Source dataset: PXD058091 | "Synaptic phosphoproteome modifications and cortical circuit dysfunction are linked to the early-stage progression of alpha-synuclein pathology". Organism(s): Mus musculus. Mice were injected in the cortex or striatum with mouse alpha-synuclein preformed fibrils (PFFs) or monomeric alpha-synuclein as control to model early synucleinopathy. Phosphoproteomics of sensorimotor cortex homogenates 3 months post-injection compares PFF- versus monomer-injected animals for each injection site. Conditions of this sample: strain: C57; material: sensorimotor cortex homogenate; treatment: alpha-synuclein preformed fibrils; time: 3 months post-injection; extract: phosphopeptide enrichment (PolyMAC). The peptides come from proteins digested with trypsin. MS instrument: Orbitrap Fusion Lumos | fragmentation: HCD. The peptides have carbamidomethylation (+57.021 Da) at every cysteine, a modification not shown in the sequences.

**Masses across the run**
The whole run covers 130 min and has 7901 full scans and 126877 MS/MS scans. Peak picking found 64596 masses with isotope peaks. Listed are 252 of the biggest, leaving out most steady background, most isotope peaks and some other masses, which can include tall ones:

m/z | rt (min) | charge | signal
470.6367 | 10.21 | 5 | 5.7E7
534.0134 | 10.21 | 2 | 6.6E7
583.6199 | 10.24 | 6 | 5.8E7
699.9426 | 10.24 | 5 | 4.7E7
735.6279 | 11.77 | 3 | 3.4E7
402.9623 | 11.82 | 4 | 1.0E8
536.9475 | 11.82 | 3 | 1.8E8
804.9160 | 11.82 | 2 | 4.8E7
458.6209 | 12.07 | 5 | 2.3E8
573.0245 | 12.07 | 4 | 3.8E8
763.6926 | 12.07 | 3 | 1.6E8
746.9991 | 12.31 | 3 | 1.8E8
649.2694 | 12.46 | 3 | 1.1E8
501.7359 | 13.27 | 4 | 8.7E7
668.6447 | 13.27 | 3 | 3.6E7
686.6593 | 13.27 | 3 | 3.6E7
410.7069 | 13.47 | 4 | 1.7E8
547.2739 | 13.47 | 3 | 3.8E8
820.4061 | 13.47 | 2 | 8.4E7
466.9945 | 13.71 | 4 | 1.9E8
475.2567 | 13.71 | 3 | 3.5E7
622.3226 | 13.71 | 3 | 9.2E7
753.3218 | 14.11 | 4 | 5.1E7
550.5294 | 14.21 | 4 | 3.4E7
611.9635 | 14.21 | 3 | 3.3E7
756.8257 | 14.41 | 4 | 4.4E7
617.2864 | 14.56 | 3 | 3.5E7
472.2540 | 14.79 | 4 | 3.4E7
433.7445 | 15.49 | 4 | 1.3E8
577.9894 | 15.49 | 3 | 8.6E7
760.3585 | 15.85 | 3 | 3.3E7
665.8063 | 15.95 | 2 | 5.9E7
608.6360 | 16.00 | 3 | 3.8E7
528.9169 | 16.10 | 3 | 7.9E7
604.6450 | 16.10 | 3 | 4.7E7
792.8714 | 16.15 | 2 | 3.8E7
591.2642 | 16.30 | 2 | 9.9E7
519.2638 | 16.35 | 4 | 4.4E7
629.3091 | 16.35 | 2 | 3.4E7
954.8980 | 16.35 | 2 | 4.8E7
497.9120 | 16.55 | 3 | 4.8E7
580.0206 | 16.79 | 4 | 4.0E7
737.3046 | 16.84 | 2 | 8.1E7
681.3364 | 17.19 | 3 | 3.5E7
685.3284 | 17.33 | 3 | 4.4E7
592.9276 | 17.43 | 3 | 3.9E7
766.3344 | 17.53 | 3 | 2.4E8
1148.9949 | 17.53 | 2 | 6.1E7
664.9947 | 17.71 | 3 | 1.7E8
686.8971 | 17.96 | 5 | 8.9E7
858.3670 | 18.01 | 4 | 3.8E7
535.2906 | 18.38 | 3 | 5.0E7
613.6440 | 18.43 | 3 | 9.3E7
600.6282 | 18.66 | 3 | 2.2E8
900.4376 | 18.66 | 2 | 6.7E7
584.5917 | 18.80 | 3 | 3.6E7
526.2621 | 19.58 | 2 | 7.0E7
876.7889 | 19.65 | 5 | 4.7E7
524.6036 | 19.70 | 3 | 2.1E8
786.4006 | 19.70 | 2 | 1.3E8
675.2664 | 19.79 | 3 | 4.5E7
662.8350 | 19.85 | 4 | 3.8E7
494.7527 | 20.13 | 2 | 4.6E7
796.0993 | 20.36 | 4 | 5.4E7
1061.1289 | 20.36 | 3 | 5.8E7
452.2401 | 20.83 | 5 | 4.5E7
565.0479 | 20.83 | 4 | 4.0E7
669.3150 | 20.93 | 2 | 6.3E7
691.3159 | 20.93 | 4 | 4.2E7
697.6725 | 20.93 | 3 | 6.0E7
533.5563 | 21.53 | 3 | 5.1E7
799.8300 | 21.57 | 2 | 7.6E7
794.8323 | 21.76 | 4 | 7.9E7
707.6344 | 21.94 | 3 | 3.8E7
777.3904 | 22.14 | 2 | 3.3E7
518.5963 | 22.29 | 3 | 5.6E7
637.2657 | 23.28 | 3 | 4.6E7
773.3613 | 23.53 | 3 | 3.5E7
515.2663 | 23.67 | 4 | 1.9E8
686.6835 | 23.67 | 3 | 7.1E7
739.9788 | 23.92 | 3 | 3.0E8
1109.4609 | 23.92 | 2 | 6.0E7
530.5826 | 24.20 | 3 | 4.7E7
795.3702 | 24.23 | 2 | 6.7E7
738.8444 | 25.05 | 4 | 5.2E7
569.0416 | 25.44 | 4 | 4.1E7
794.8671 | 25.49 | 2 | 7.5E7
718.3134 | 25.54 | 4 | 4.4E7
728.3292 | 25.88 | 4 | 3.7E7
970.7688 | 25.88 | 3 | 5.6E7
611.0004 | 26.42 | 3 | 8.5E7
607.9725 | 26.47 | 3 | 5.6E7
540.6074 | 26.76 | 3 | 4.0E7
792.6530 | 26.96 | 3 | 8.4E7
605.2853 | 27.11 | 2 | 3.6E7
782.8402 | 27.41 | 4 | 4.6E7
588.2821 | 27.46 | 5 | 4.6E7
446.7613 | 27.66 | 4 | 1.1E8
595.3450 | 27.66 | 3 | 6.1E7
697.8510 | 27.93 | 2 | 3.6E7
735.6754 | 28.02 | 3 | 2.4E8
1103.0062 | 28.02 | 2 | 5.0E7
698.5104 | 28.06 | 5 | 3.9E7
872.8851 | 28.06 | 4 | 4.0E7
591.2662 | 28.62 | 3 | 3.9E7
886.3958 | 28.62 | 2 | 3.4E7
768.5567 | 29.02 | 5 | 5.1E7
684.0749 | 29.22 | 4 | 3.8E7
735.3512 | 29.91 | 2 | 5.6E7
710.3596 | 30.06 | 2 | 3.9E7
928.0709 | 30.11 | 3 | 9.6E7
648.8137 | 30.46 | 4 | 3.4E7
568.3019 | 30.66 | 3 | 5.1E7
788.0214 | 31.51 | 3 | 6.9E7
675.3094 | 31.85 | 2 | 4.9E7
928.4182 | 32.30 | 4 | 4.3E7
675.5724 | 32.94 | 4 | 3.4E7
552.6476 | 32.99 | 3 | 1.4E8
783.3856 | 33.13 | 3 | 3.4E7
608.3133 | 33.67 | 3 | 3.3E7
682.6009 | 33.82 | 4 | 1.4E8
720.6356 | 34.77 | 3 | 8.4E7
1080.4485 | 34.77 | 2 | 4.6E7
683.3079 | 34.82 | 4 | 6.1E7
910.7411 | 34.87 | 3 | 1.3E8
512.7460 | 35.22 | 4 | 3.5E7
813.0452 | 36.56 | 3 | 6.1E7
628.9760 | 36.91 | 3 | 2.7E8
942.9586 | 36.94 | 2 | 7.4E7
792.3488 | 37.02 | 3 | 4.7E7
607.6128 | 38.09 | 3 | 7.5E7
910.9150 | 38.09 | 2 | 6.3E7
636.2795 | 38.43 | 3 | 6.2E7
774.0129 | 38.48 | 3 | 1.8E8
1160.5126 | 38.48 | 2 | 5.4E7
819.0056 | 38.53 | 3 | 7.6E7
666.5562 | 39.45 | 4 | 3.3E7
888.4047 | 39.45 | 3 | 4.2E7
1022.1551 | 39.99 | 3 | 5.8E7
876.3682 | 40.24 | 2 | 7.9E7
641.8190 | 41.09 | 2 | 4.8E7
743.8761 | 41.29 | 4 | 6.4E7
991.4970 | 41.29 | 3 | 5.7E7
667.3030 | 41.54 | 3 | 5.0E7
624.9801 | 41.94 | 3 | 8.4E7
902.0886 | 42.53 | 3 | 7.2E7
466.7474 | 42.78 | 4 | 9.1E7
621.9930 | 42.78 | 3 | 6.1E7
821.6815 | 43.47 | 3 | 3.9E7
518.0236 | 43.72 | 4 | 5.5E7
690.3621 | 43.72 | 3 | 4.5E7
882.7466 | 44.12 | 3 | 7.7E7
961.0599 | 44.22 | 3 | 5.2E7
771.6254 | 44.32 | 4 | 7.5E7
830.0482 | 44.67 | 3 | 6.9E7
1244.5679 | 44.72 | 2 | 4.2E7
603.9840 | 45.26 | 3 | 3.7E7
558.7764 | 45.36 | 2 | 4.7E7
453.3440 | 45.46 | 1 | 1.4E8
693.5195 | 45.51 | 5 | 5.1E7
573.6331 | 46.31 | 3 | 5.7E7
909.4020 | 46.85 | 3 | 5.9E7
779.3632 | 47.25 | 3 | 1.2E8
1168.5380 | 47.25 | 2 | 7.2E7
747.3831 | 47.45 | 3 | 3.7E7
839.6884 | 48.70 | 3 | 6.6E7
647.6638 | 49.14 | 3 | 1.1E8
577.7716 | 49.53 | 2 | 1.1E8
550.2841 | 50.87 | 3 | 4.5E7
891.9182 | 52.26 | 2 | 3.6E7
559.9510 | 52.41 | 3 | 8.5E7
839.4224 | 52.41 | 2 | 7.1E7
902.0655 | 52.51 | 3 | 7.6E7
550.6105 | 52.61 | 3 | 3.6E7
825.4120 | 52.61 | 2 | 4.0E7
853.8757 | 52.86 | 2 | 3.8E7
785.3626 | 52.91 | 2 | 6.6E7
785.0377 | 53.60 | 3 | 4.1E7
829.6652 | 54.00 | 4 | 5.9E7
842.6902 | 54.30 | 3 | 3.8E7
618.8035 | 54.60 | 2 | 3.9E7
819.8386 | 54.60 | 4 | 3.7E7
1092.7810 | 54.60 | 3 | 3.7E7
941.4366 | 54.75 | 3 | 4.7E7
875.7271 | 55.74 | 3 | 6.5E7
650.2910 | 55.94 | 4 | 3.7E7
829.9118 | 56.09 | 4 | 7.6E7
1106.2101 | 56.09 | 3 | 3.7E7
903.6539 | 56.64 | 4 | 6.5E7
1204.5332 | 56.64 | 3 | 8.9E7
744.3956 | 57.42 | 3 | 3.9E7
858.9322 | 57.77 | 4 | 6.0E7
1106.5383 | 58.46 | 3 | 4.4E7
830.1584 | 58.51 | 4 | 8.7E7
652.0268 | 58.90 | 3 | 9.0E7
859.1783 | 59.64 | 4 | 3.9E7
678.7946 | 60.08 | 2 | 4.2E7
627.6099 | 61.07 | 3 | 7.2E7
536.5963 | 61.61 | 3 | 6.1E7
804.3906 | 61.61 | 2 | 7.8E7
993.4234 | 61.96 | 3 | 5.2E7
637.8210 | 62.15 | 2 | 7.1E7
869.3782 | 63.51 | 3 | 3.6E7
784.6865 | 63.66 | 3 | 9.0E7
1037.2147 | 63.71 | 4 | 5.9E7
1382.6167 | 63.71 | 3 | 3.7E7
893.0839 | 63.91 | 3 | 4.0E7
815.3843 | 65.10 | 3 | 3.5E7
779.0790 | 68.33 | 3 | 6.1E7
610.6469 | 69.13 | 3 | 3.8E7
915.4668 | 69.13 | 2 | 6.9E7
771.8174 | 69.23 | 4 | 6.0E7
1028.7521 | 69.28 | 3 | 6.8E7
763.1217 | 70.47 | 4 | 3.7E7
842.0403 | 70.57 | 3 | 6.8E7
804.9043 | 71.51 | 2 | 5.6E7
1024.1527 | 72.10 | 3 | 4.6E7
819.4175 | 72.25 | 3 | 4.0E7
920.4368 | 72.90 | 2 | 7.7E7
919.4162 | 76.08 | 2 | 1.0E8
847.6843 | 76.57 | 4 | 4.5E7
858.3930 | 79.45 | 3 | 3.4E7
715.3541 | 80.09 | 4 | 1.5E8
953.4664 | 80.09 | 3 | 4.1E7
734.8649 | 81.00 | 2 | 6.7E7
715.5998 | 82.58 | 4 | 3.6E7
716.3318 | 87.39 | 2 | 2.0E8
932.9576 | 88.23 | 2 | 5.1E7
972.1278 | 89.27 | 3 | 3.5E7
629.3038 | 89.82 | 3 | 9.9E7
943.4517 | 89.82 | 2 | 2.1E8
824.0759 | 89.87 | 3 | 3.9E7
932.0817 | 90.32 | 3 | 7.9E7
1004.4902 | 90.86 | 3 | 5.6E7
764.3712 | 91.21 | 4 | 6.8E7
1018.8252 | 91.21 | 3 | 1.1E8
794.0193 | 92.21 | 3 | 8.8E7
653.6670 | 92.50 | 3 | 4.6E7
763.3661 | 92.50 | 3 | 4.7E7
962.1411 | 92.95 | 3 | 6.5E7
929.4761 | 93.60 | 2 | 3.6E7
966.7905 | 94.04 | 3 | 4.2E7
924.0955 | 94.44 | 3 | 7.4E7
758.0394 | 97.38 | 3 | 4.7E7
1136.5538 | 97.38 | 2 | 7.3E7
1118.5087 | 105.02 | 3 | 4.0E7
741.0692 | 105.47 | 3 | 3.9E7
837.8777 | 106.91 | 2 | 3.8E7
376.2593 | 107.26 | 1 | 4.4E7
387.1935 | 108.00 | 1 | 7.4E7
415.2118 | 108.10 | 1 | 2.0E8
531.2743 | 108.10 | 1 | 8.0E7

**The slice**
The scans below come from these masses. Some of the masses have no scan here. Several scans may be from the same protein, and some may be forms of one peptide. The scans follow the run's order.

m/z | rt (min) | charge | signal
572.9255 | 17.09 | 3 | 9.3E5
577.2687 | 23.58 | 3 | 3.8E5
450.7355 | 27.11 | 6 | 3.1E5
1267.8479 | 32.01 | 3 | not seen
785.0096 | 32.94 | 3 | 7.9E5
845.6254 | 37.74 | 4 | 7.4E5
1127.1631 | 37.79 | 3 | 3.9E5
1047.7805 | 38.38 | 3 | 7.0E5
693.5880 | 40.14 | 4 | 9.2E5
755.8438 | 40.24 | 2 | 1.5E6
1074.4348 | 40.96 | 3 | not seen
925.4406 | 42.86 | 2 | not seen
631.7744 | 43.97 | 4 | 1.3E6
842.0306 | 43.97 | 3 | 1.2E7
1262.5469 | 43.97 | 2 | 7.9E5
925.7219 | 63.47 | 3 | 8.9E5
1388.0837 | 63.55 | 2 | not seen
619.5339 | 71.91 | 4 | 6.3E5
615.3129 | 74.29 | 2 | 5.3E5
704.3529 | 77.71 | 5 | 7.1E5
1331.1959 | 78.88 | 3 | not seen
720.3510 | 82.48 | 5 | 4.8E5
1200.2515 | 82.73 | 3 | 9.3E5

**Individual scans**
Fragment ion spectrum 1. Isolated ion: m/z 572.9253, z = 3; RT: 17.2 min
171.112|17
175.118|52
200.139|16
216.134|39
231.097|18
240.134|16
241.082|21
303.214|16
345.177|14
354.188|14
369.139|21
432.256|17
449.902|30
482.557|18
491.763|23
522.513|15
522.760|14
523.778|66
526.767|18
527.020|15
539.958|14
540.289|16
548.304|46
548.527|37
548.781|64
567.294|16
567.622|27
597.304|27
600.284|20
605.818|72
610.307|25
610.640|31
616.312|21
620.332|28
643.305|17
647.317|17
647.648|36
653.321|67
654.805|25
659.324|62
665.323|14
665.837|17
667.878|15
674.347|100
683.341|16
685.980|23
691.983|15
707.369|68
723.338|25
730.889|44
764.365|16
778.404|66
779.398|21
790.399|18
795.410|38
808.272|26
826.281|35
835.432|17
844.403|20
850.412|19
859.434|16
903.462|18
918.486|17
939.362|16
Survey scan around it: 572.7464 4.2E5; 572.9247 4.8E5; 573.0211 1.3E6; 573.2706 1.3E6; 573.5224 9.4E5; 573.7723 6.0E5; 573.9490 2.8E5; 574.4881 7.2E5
Fragment annotation: 175.12 y1+; 303.21 y2+; 432.26 y3+; 620.33 y5+; 707.37 y6+; 354.19 y6++; 778.40 y7+; 826.28 b7+; 939.36 b8+; 345.18 y6-H2O++; 808.27 b7-H2O+
Suggested sequence: KGS(ph)PCDTLASSTEKR
Match probability: 98%

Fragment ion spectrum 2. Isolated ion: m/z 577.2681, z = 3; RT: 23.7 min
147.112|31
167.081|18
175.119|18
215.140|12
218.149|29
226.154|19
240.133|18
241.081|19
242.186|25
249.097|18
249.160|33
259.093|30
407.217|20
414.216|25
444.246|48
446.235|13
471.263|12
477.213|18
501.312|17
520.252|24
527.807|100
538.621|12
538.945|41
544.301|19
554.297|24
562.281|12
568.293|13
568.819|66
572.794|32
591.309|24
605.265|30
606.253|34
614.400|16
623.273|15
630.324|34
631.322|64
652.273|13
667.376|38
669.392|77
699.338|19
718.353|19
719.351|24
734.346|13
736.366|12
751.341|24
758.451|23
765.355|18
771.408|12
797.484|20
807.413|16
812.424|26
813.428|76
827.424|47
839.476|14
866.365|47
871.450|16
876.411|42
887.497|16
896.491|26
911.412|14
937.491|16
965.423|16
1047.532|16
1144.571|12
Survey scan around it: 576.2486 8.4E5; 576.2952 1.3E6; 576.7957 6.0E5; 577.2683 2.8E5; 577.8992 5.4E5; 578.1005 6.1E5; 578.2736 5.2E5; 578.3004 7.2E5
Fragment annotation: 147.11 y1+; 591.31 y6+; 751.34 y7+; 866.37 y8+; 965.42 y9+; 242.19 b2+; 652.27 b6+; 765.36 b7+; 554.30 b6-H3PO4+; 667.38 b7-H3PO4+
Suggested sequence: LKS(ph)DGALVDCGTSAQK
Match probability: 90%

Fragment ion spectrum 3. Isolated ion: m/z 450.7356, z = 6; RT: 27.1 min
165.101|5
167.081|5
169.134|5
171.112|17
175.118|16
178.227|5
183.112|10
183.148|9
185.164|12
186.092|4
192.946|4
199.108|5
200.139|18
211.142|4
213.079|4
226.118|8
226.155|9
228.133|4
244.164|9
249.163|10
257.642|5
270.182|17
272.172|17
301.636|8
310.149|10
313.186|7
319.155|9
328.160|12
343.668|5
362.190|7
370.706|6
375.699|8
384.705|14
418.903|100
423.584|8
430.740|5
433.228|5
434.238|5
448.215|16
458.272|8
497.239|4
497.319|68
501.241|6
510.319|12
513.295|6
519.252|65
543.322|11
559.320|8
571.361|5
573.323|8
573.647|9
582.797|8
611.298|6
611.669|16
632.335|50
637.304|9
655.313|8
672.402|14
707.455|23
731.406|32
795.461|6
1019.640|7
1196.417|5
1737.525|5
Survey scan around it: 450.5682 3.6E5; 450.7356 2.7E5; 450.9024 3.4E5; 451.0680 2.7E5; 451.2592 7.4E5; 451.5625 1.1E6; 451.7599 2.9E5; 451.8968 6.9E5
Fragment annotation: 175.12 y1+; 272.17 y2+; 497.32 y4+; 249.16 y4++; 707.46 y6+; 1019.64 y9+; 510.32 y9++; 513.30 y13+++; 655.31 b7+; 328.16 b7++; 384.71 b8++; 433.23 b9++; 226.12 b3-NH3+; 362.19 b4-H2O+; 637.30 b7-H2O+; 319.16 b7-H2O++; 375.70 b8-H2O++; 434.24 precursor-H3PO4^6; 313.19 internal KPS; 519.25 internal FENK
Suggested sequence: KGGHSSTLPES(ph)FENKPSKPIPKPR at M+1
Match probability: 80%

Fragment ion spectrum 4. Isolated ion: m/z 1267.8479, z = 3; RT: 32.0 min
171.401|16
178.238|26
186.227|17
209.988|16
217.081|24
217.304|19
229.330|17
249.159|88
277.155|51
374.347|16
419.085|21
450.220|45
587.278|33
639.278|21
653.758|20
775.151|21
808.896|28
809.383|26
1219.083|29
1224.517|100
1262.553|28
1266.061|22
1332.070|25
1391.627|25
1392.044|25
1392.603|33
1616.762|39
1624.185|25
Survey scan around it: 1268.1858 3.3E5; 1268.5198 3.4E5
Fragment annotation: 450.22 y4+; 587.28 y5+; 1391.63 y13+; 1616.76 y15+; 808.90 y15++; 277.16 b2+; 249.16 a2+
Suggested sequence: IYYSEETSS(ph)DQGNEDEEEPKEASSSTELHSSEK
Match probability: 15%
Runners-up: IYYSEETS(ph)SDQGNEDEEEPKEASSSTELHSSEK, 15%; IYYS(ph)EETSSDQGNEDEEEPKEASSSTELHSSEK, 15%; IYYSEET(ph)SSDQGNEDEEEPKEASSSTELHSSEK, 10%
Localization is not certain.

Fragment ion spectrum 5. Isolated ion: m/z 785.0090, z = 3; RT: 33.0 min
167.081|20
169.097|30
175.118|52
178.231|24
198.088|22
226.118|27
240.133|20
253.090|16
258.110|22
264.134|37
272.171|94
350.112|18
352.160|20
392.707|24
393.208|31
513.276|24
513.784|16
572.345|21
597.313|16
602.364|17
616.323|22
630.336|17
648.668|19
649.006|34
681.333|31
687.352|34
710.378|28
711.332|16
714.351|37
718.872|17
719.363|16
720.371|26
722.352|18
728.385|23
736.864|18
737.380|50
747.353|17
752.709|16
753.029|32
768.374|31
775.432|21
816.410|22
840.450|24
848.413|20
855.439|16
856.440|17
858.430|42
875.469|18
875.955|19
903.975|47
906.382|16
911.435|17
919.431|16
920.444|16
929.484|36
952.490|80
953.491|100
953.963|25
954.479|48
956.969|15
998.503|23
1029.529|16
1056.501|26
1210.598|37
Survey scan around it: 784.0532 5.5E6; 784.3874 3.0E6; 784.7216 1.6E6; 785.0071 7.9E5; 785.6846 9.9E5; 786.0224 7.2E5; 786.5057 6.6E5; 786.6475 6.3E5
Fragment annotation: 175.12 y1+; 616.32 y5+; 687.35 y6+; 392.71 y7++; 855.44 y8+; 952.49 y9+; 169.10 b2+; 350.11 b3+; 856.44 y8+ 13C
Suggested sequence: APT(ph)PGGGHPDS(ph)PGLPAPAGQQQR
Match probability: 90%

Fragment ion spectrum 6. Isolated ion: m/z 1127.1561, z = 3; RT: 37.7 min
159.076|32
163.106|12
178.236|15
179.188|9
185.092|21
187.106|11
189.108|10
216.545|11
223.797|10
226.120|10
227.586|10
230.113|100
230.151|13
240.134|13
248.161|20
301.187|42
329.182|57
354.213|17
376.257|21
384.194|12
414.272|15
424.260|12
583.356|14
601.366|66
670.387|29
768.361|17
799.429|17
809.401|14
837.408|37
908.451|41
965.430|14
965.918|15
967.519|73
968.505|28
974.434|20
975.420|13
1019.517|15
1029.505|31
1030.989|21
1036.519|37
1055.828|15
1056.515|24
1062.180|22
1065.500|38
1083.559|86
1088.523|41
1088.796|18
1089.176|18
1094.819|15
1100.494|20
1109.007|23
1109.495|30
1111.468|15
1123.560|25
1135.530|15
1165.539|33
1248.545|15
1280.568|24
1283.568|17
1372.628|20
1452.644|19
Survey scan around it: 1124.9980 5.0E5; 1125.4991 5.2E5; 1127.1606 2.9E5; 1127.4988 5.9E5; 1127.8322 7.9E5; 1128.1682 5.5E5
Fragment annotation: 248.16 y2+; 376.26 y3+; 601.37 y5+; 301.19 y5++; 768.36 y6+; 1065.50 y9+; 159.08 b2+; 230.11 b3+; 329.18 b4+; 837.41 b8+; 908.45 b9+; 1036.52 b10+; 1165.54 b11+; 1280.57 b12+; 1452.64 b14+; 974.43 b18++; 1030.99 b19++; 230.15 y2-H2O+; 583.36 y5-H2O+; 670.39 y6-H3PO4+; 799.43 y7-H3PO4+; 967.52 y9-H3PO4+; 424.26 b5-H2O+; 965.43 b18-H2O++; 965.92 b18-NH3++; 1109.01 b21-H3PO4++; 226.12 internal PQ; 354.21 internal PQK
Suggested sequence: SAAVLEEHAQEDTAQETHLSS(ph)PAES(ph)PQKTK
Match probability: 85%

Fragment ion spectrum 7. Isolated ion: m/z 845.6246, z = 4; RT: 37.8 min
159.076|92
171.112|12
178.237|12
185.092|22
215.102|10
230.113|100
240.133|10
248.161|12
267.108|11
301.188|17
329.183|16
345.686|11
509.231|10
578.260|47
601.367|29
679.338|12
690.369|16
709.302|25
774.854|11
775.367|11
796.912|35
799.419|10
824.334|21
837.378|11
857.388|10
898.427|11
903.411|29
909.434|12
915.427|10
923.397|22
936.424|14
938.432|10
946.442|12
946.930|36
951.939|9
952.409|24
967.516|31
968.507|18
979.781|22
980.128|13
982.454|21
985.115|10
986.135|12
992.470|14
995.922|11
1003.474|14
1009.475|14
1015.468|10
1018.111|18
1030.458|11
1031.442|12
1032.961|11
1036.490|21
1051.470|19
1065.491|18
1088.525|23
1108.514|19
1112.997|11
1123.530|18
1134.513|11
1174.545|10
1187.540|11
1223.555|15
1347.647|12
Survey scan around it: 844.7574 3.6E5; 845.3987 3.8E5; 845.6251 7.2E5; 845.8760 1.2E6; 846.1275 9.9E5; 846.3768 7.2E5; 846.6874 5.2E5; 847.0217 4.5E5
Same neutral mass as scan 6, in a different charge state and at about the same time. Recurring here: scan 6's b2+, b3+, b4+, y2+, y5+, y5++ and y9+.
Fragment annotation: 248.16 y2+; 601.37 y5+; 301.19 y5++; 1065.49 y9+; 159.08 b2+; 230.11 b3+; 329.18 b4+; 967.52 y9-H3PO4+; 1134.51 y10-H3PO4+; 915.43 y16-H3PO4++; 1187.54 y21-H3PO4++
Suggested sequence: SAAVLEEHAQEDTAQETHLSS(ph)PAES(ph)PQKTK
Match probability: 80%
Runners-up: SAAVLEEHAQEDTAQETHLS(ph)SPAES(ph)PQKTK, 5%
Localization is not certain.

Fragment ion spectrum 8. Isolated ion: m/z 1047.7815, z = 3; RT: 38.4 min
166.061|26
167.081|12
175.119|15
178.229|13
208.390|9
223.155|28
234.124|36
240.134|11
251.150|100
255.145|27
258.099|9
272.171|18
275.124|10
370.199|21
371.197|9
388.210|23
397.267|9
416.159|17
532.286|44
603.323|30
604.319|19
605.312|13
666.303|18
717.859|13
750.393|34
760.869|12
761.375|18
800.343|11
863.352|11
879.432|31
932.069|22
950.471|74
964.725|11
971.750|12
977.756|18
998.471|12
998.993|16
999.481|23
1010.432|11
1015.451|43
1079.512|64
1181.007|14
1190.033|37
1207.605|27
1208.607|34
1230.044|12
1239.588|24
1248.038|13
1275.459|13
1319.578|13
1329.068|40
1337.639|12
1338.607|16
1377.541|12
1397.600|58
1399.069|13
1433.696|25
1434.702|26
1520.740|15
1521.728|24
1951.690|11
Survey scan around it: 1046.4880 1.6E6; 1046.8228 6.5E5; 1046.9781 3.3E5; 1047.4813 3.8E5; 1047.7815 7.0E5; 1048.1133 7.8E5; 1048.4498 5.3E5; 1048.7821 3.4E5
Fragment annotation: 175.12 y1+; 272.17 y2+; 532.29 y4+; 603.32 y5+; 750.39 y6+; 879.43 y7+; 950.47 y8+; 1079.51 y9+; 1207.61 y10+; 1433.70 y12+; 1520.74 y13+; 760.87 y13++; 1377.54 y23++; 251.15 b2+; 388.21 b3+; 666.30 b5+; 255.15 y2-NH3+; 370.20 b3-H2O+; 223.16 a2+; 275.12 internal HH; 761.38 y13++ 13C; 1208.61 y10+ 13C; 1434.70 y12+ 13C
Suggested sequence: LHHYDERS(ph)DGESDSPEKEAEFAPYPR
Match probability: 60%
Runners-up: LHHYDERSDGES(ph)DSPEKEAEFAPYPR, 30%
Localization is not certain.

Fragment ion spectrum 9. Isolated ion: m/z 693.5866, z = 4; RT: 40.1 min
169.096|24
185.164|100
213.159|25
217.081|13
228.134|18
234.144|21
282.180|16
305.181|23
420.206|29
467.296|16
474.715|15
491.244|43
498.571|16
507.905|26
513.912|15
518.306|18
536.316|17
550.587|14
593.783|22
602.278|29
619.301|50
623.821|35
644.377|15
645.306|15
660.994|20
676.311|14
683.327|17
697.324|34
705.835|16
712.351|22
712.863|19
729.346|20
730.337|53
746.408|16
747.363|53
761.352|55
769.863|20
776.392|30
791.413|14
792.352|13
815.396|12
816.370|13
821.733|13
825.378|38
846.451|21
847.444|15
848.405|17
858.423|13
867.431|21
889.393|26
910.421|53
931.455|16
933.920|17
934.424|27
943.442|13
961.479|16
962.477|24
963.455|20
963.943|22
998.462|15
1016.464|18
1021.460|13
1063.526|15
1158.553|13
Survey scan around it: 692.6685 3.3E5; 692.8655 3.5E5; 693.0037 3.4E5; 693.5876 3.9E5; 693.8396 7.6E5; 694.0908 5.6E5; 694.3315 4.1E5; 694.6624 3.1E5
Fragment annotation: 234.14 y2+; 305.18 y3+; 420.21 y4+; 491.24 y5+; 619.30 y6+; 747.36 y7+; 910.42 y8+; 963.46 y17++; 213.16 b2+; 846.45 b8+; 867.43 b16++; 931.46 b17++; 602.28 y6-NH3+; 730.34 y7-NH3+; 1021.46 y9-NH3+; 858.42 b16-H2O++; 185.16 a2+; 169.10 internal PA; 282.18 internal IPA; 467.30 internal PALGK
Suggested sequence: VIPALGKS(ph)PPHHSGFQQYQQADASK
Match probability: 60%
Runners-up: VIPALGKSPPHHS(ph)GFQQYQQADASK, 25%
Localization is not certain.

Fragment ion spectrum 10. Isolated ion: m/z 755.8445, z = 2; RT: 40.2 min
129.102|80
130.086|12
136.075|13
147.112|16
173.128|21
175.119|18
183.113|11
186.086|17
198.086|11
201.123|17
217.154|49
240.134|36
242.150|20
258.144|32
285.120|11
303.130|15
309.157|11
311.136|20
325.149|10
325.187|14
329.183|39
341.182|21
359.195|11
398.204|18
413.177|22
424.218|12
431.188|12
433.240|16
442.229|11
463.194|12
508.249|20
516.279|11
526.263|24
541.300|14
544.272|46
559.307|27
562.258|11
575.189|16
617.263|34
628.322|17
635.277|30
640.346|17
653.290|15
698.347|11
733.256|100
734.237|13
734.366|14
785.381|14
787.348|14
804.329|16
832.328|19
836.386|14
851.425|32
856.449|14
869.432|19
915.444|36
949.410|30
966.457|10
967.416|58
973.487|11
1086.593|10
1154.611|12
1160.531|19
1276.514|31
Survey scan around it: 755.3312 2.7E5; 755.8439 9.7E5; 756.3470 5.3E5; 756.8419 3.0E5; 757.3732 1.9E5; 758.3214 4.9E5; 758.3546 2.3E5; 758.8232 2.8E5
Fragment annotation: 217.15 y2+; 559.31 y6+; 967.42 y10+; 242.15 b3+; 329.18 b4+; 544.27 b6+; 698.35 b8+; 785.38 b9+; 541.30 y6-H2O+; 628.32 y7-H3PO4+; 869.43 y10-H3PO4+; 949.41 y10-H2O+; 398.20 b5-H2O+; 526.26 b6-H2O+; 1276.51 b14-H2O+; 516.28 a6+; 240.13 internal GIS-H2O; 258.14 internal GIS; 285.12 internal SSQ-H2O; 303.13 internal SSQ; 442.23 internal PSGTV
Suggested sequence: AGISSQPGSS(ph)PSGTVV
Match probability: 85%

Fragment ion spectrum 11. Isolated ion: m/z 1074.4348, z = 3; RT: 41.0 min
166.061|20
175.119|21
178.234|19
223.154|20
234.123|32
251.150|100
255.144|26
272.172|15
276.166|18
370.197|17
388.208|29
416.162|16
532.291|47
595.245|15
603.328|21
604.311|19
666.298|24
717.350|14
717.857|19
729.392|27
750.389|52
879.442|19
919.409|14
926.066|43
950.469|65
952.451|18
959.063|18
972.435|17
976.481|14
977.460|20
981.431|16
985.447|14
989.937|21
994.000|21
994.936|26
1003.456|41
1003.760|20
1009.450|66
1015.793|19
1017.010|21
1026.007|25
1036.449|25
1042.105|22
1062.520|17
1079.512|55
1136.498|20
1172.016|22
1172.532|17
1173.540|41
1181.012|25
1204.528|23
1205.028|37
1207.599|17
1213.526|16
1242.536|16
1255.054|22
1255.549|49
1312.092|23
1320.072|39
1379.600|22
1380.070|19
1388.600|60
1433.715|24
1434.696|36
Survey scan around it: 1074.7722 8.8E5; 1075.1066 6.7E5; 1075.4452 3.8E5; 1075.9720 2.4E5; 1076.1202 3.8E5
Fragment annotation: 175.12 y1+; 272.17 y2+; 532.29 y4+; 603.33 y5+; 750.39 y6+; 879.44 y7+; 950.47 y8+; 1079.51 y9+; 1207.60 y10+; 604.31 y10++; 1433.72 y12+; 717.35 y12++; 994.94 y17++; 251.15 b2+; 388.21 b3+; 666.30 b5+; 255.14 y2-NH3+; 1003.46 y18-H3PO4++; 370.20 b3-H2O+; 223.15 a2+; 717.86 y12++ 13C
Suggested sequence: LHHYDERS(ph)DGESDS(ph)PEKEAEFAPYPR
Match probability: 35%
Runners-up: LHHYDERSDGES(ph)DS(ph)PEKEAEFAPYPR, 35%; LHHYDERS(ph)DGES(ph)DSPEKEAEFAPYPR, 25%
Localization is not certain.

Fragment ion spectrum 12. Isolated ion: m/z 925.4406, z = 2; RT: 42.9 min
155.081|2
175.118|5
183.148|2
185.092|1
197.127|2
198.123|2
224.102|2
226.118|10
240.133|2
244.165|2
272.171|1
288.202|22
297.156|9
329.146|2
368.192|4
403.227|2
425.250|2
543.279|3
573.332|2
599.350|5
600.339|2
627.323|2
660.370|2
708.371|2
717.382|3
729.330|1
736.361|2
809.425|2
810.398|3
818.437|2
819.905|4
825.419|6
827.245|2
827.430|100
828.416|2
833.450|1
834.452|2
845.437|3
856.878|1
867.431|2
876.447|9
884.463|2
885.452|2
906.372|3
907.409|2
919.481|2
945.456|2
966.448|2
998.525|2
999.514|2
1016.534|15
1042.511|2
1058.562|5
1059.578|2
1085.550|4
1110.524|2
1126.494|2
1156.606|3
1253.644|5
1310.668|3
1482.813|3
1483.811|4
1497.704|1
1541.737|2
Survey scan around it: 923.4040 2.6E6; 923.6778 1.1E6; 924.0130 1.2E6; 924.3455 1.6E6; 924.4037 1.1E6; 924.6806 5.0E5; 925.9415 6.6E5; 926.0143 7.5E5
Fragment annotation: 175.12 y1+; 288.20 y2+; 403.23 y3+; 573.33 y5+; 660.37 y6+; 717.38 y7+; 818.44 y8+; 919.48 y9+; 1016.53 y10+; 998.53 y10-H2O+; 999.51 y10-NH3+; 1085.55 y11-H3PO4+; 543.28 y11-H3PO4++; 1156.61 y12-H3PO4+; 1253.64 y13-H3PO4+; 627.32 y13-H3PO4++; 1310.67 y14-H3PO4+; 1541.74 y17-H3PO4+; 819.91 y18-H3PO4++; 736.36 b9-H3PO4+; 183.15 a2+; 876.45 precursor-H3PO4++; 226.12 internal GPA; 329.15 internal PSGS
Suggested sequence: LPSGSGPAS(ph)PTTGSAVDIR
Match probability: 99%

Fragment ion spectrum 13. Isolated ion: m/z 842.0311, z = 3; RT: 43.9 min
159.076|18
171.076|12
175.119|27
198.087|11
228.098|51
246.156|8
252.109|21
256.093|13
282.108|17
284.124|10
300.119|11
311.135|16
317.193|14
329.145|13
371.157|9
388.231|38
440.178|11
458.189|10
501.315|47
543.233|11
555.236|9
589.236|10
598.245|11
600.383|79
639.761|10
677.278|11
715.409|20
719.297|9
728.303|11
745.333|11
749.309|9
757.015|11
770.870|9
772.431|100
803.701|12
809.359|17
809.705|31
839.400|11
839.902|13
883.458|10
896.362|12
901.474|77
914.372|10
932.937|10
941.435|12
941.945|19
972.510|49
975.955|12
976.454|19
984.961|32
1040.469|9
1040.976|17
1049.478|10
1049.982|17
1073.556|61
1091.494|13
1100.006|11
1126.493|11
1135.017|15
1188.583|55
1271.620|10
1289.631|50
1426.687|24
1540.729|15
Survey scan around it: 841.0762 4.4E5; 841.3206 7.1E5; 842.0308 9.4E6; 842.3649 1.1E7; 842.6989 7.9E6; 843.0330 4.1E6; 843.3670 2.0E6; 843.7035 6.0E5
Fragment annotation: 175.12 y1+; 246.16 y2+; 317.19 y3+; 388.23 y4+; 501.32 y5+; 600.38 y6+; 715.41 y7+; 772.43 y8+; 901.47 y9+; 972.51 y10+; 1073.56 y11+; 1188.58 y12+; 1289.63 y13+; 1426.69 y14+; 1540.73 y15+; 770.87 y15++; 839.40 y16++; 984.96 y19++; 1049.48 y20++; 1100.01 y21++; 159.08 b2+; 883.46 y9-H2O+; 1271.62 y13-H2O+; 932.94 y18-NH3++; 975.96 y19-H2O++; 976.45 y19-NH3++; 1040.47 y20-H2O++; 1040.98 y20-NH3++; 1091.49 y21-NH3++; 228.10 b3-H3PO4+; 329.15 b4-H3PO4+; 458.19 b5-H3PO4+; 749.31 b8-H3PO4+; 677.28 b13-H3PO4++; 1126.49 b23-H3PO4++; 252.11 internal HN; 839.90 y16++ 13C; 1049.98 y20++ 13C
Suggested sequence: SAS(ph)TESGFHNHTDTAEGDVLAAAR
Match probability: 90%

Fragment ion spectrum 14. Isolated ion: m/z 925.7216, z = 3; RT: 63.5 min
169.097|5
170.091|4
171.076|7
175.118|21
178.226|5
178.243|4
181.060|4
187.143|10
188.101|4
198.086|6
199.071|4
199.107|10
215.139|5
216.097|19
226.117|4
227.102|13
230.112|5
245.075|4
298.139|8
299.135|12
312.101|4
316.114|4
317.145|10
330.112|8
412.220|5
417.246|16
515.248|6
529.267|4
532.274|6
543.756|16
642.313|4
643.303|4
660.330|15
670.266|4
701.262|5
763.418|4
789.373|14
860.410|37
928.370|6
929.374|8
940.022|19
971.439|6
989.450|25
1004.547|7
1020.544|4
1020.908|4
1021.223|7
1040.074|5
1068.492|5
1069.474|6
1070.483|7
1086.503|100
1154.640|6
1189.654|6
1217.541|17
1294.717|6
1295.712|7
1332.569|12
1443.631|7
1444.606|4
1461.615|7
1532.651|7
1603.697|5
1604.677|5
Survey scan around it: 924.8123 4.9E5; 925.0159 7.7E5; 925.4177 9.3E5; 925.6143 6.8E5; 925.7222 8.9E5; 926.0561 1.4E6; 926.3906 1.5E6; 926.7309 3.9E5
Fragment annotation: 175.12 y1+; 417.25 y3+; 532.27 y4+; 660.33 y5+; 789.37 y6+; 860.41 y7+; 989.45 y8+; 1086.50 y9+; 543.76 y9++; 1217.54 y10+; 1332.57 y11+; 1461.62 y12+; 1532.65 y13+; 1603.70 y14+; 216.10 b2+; 515.25 y4-NH3+; 642.31 y5-H2O+; 643.30 y5-NH3+; 971.44 y8-H2O+; 1068.49 y9-H2O+; 1069.47 y9-NH3+; 198.09 b2-H2O+; 199.07 b2-NH3+; 330.11 b3-NH3+; 188.10 a2+; 199.11 internal PE-CO; 227.10 internal PE; 245.08 internal ED; 298.14 internal PEA; 316.11 internal AED; 670.27 internal PEAEQD; 1070.48 y9-NH3+ 13C
Suggested sequence: QSMSS(ph)QSLDKAAEDMPEAEQDLER
Match probability: 40%
Runners-up: QSMSSQS(ph)LDKAAEDMPEAEQDLER, 35%; QSMS(ph)SQSLDKAAEDMPEAEQDLER, 25%
Localization is not certain.

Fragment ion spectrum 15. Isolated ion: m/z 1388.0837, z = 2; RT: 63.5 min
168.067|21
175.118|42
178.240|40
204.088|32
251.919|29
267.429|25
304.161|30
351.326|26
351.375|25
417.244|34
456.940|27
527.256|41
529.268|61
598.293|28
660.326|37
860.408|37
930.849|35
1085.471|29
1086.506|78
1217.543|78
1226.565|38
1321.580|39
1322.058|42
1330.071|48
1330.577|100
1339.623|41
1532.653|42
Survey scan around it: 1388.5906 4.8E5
Fragment annotation: 175.12 y1+; 304.16 y2+; 417.24 y3+; 660.33 y5+; 860.41 y7+; 1086.51 y9+; 1217.54 y10+; 1532.65 y13+
Suggested sequence: QSMS(ph)SQSLDKAAEDMPEAEQDLER
Match probability: 25%
Runners-up: QS(ph)MSSQSLDKAAEDMPEAEQDLER, 25%; QSMSS(ph)QSLDKAAEDMPEAEQDLER, 20%; QSMSSQS(ph)LDKAAEDMPEAEQDLER, 20%
Localization is not certain.

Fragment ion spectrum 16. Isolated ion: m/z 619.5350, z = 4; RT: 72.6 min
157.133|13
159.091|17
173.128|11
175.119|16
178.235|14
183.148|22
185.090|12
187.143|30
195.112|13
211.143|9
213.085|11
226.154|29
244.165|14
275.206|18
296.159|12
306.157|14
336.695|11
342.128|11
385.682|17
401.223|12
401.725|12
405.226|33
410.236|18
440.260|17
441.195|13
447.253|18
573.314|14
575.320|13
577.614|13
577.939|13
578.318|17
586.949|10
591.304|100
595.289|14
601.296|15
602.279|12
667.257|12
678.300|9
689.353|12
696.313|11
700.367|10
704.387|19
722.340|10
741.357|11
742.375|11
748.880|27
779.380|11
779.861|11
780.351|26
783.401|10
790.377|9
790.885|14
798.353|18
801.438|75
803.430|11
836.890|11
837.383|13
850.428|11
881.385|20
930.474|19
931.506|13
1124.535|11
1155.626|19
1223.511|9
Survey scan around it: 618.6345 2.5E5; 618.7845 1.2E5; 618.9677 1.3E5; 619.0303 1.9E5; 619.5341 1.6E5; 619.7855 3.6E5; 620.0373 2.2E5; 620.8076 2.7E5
Fragment annotation: 175.12 y1+; 306.16 y2+; 405.23 y3+; 591.30 y4+; 296.16 y4++; 704.39 y5+; 801.44 y6+; 401.22 y6++; 930.47 y7+; 1155.63 y9+; 578.32 y9++; 748.88 y12++; 798.35 b6+; 440.26 b4-H3PO4+; 700.37 b6-H3PO4+; 780.35 b6-H2O+; 881.39 b7-H3PO4+; 441.20 b7-H3PO4++; 837.38 b14-H3PO4++; 187.14 a2+; 183.15 internal PI-CO; 185.09 internal PD-CO; 211.14 internal PI; 213.09 internal PD; 226.15 internal PK; 342.13 internal PDE; 696.31 internal PDEPKE; 159.09 imm. W; 401.73 y6++ 13C
Suggested sequence: TIRS(ph)PYT(ph)PDEPKEPIWVMR
Match probability: 85%
Runners-up: T(ph)IRSPYT(ph)PDEPKEPIWVMR, 10%
Localization is not certain.

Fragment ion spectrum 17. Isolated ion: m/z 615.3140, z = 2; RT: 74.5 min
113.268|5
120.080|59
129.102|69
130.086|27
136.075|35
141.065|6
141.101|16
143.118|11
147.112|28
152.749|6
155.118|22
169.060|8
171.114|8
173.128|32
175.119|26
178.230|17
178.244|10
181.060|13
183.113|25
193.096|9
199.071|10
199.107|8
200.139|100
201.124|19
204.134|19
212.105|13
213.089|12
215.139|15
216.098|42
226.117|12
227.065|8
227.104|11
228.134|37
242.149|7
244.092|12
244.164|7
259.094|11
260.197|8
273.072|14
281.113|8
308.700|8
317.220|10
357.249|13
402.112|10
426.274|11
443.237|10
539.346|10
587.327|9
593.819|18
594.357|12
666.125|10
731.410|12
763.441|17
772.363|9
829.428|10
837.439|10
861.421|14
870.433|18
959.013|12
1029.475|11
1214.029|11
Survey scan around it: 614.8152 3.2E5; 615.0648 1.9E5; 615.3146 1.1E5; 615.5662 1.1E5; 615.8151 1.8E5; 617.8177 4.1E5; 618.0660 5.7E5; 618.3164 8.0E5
Fragment annotation: none
Suggested sequence: no confident match

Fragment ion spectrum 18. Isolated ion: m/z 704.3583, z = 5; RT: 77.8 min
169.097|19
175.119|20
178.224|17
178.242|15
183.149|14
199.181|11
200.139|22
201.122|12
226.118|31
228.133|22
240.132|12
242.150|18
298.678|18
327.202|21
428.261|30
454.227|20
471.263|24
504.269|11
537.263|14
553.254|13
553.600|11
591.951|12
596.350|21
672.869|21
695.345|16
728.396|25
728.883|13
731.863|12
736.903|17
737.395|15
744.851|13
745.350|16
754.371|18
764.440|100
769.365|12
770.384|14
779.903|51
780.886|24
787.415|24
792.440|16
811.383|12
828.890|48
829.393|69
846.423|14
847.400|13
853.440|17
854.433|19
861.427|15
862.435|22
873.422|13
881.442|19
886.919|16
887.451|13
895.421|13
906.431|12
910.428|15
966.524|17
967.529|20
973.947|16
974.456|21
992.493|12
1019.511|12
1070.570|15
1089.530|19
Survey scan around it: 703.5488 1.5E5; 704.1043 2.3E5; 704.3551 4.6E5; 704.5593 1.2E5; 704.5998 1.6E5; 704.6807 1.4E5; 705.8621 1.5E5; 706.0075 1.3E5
Fragment annotation: 175.12 y1+; 428.26 y4+; 596.35 y6+; 298.68 y6++; 764.44 y8+; 672.87 y14++; 736.90 y15++; 973.95 b17++; 240.13 internal APA; 454.23 internal PQLD; 974.46 b17++ 13C
Suggested sequence: SSPQLDPLRKS(ph)PTMEQAVQTASAHLPAPAPVGR
Match probability: 20%
Runners-up: SS(ph)PQLDPLRKSPTMEQAVQTASAHLPAPAPVGR, 20%; S(ph)SPQLDPLRKSPTMEQAVQTASAHLPAPAPVGR, 10%
Localization is not certain.

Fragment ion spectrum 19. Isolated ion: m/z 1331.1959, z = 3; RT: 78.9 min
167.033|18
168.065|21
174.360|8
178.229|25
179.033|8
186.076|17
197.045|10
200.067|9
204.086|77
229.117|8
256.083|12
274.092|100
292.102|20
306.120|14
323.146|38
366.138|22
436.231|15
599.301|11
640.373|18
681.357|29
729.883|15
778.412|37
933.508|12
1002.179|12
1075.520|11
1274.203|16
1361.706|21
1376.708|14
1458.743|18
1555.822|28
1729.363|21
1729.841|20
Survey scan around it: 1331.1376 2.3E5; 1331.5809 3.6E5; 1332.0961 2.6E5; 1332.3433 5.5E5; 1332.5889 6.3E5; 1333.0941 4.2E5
Fragment annotation: 933.51 y9+; 1361.71 y13+; 681.36 y13++; 1458.74 y14+; 729.88 y14++; 1555.82 y15+; 778.41 y15++
Suggested sequence: DEECY(ph)S(ph)ES(ph)EQEDPEVAVEAPPPPYASTTSSPVVR
Match probability: 45%

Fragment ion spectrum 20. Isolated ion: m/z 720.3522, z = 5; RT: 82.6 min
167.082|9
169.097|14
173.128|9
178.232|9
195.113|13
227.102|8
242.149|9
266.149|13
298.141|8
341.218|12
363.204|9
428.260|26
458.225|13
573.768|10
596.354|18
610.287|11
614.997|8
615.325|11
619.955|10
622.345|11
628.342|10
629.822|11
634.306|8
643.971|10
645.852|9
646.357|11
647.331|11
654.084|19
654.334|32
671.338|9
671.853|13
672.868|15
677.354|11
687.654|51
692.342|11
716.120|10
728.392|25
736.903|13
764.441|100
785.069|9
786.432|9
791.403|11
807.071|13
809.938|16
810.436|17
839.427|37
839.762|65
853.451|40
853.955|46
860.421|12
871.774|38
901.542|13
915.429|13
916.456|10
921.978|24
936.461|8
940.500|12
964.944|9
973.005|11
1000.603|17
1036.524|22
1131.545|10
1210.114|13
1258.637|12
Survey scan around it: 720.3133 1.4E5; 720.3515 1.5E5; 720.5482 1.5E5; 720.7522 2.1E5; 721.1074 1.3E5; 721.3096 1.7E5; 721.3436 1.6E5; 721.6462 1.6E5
Fragment annotation: 428.26 y4+; 596.35 y6+; 764.44 y8+; 622.35 y13++; 672.87 y14++; 736.90 y15++; 786.43 y16++; 728.39 y15-NH3++; 610.29 b6-H3PO4+; 964.94 b17-H3PO4++; 266.15 internal PAP
Suggested sequence: SS(ph)PQLDPLRKS(ph)PTMEQAVQTASAHLPAPAPVGR
Match probability: 40%
Runners-up: S(ph)SPQLDPLRKS(ph)PTMEQAVQTASAHLPAPAPVGR, 30%; SS(ph)PQLDPLRKSPT(ph)MEQAVQTASAHLPAPAPVGR, 5%; S(ph)S(ph)PQLDPLRKSPTMEQAVQTASAHLPAPAPVGR, 5%
Localization is not certain.

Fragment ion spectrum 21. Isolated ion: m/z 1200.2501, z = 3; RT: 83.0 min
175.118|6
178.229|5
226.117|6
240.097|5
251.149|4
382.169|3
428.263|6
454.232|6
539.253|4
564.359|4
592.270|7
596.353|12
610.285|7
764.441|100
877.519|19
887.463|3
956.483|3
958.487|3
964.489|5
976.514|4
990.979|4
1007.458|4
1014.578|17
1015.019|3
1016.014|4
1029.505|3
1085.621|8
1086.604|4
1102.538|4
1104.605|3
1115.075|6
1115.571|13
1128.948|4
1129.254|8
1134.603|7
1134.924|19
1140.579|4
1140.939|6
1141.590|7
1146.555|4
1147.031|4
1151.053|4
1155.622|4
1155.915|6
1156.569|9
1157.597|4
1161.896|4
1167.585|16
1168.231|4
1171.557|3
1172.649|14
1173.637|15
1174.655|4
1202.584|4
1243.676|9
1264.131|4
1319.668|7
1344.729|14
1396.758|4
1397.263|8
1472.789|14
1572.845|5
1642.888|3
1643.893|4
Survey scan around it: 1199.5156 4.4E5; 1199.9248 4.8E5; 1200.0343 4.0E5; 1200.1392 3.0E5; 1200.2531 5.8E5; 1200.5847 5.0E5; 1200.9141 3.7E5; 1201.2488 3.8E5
Fragment annotation: 175.12 y1+; 428.26 y4+; 596.35 y6+; 764.44 y8+; 877.52 y9+; 1014.58 y10+; 1085.62 y11+; 1172.65 y12+; 1243.68 y13+; 1344.73 y14+; 1472.79 y15+; 1642.89 y17+; 1016.01 y20++; 1115.08 y22++; 1202.58 b10+; 1155.62 y12-NH3+; 1396.76 y27-H3PO4++; 382.17 b4-H3PO4+; 610.29 b6-H3PO4+; 976.51 b9-H3PO4+; 1104.61 b10-H3PO4+; 226.12 internal PQ; 251.15 internal HL; 1115.57 y22++ 13C; 1397.26 y27-H3PO4++ 13C; 1643.89 y17+ 13C
Suggested sequence: SS(ph)PQLDPLRKS(ph)PTMEQAVQTASAHLPAPAPVGR at M+1
Match probability: 50%
Runners-up: S(ph)SPQLDPLRKS(ph)PTMEQAVQTASAHLPAPAPVGR at M+1, 45%
Localization is not certain.

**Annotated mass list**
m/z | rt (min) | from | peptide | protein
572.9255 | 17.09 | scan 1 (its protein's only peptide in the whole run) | KGS(ph)PCDTLASSTEKR | Ncoa1 (rests on one peptide)
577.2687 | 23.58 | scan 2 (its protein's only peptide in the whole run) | LKS(ph)DGALVDCGTSAQK | Spr (rests on one peptide)
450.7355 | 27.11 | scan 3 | KGGHSSTLPES(ph)FENKPSKPIPKPR at M+1 (uncertain) | Anks1b, if the peptide is right
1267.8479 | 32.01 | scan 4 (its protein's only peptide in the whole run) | IYYSEETSS(ph)DQGNEDEEEPKEASSSTELHSSEK (only a guess) | Plcg1, if the peptide is right (rests on one peptide)
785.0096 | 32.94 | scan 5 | APT(ph)PGGGHPDS(ph)PGLPAPAGQQQR | Apba1
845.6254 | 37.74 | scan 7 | SAAVLEEHAQEDTAQETHLSS(ph)PAES(ph)PQKTK (site uncertain) | Anks1b
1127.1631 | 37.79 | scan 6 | SAAVLEEHAQEDTAQETHLSS(ph)PAES(ph)PQKTK | Anks1b
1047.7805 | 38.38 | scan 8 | LHHYDERS(ph)DGESDSPEKEAEFAPYPR (site uncertain) | Apba1
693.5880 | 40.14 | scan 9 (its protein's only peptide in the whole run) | VIPALGKS(ph)PPHHSGFQQYQQADASK (site uncertain) | Smg7 (rests on one peptide)
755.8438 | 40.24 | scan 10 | AGISSQPGSS(ph)PSGTVV | a variant or close relative of Dmwd
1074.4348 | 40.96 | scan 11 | LHHYDERS(ph)DGESDS(ph)PEKEAEFAPYPR (site uncertain) | Apba1
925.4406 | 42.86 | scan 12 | LPSGSGPAS(ph)PTTGSAVDIR | Ahnak
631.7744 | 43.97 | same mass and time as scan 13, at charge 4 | SAS(ph)TESGFHNHTDTAEGDVLAAAR | Apba1
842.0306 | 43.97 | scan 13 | SAS(ph)TESGFHNHTDTAEGDVLAAAR | Apba1
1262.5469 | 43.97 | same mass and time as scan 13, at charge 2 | SAS(ph)TESGFHNHTDTAEGDVLAAAR | Apba1
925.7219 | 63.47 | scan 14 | QSMSS(ph)QSLDKAAEDMPEAEQDLER (site uncertain) | Apba1
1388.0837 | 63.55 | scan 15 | QSMS(ph)SQSLDKAAEDMPEAEQDLER (site uncertain) | Apba1
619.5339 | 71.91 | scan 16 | TIRS(ph)PYT(ph)PDEPKEPIWVMR (site uncertain) | Apba1
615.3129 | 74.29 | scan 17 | unassigned | -
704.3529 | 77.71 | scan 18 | SSPQLDPLRKS(ph)PTMEQAVQTASAHLPAPAPVGR (only a guess) | Lsm14a, if the peptide is right
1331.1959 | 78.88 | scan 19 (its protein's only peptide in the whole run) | DEECY(ph)S(ph)ES(ph)EQEDPEVAVEAPPPPYASTTSSPVVR (only a guess) | Ipcef1, if the peptide is right (rests on one peptide)
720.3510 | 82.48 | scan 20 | SS(ph)PQLDPLRKS(ph)PTMEQAVQTASAHLPAPAPVGR (only a guess) | Lsm14a, if the peptide is right
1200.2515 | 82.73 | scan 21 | SS(ph)PQLDPLRKS(ph)PTMEQAVQTASAHLPAPAPVGR at M+1 (site uncertain) | Lsm14a

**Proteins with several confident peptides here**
- Scans 5, 8, 11, 13, 14, 15 and 16: 5 peptides of Amyloid-beta A4 precursor protein-binding family A member 1 (Apba1, B2RUJ5). These scans cover residues 82-105, 239-264, 283-329 and 369-387 of its 842 residues.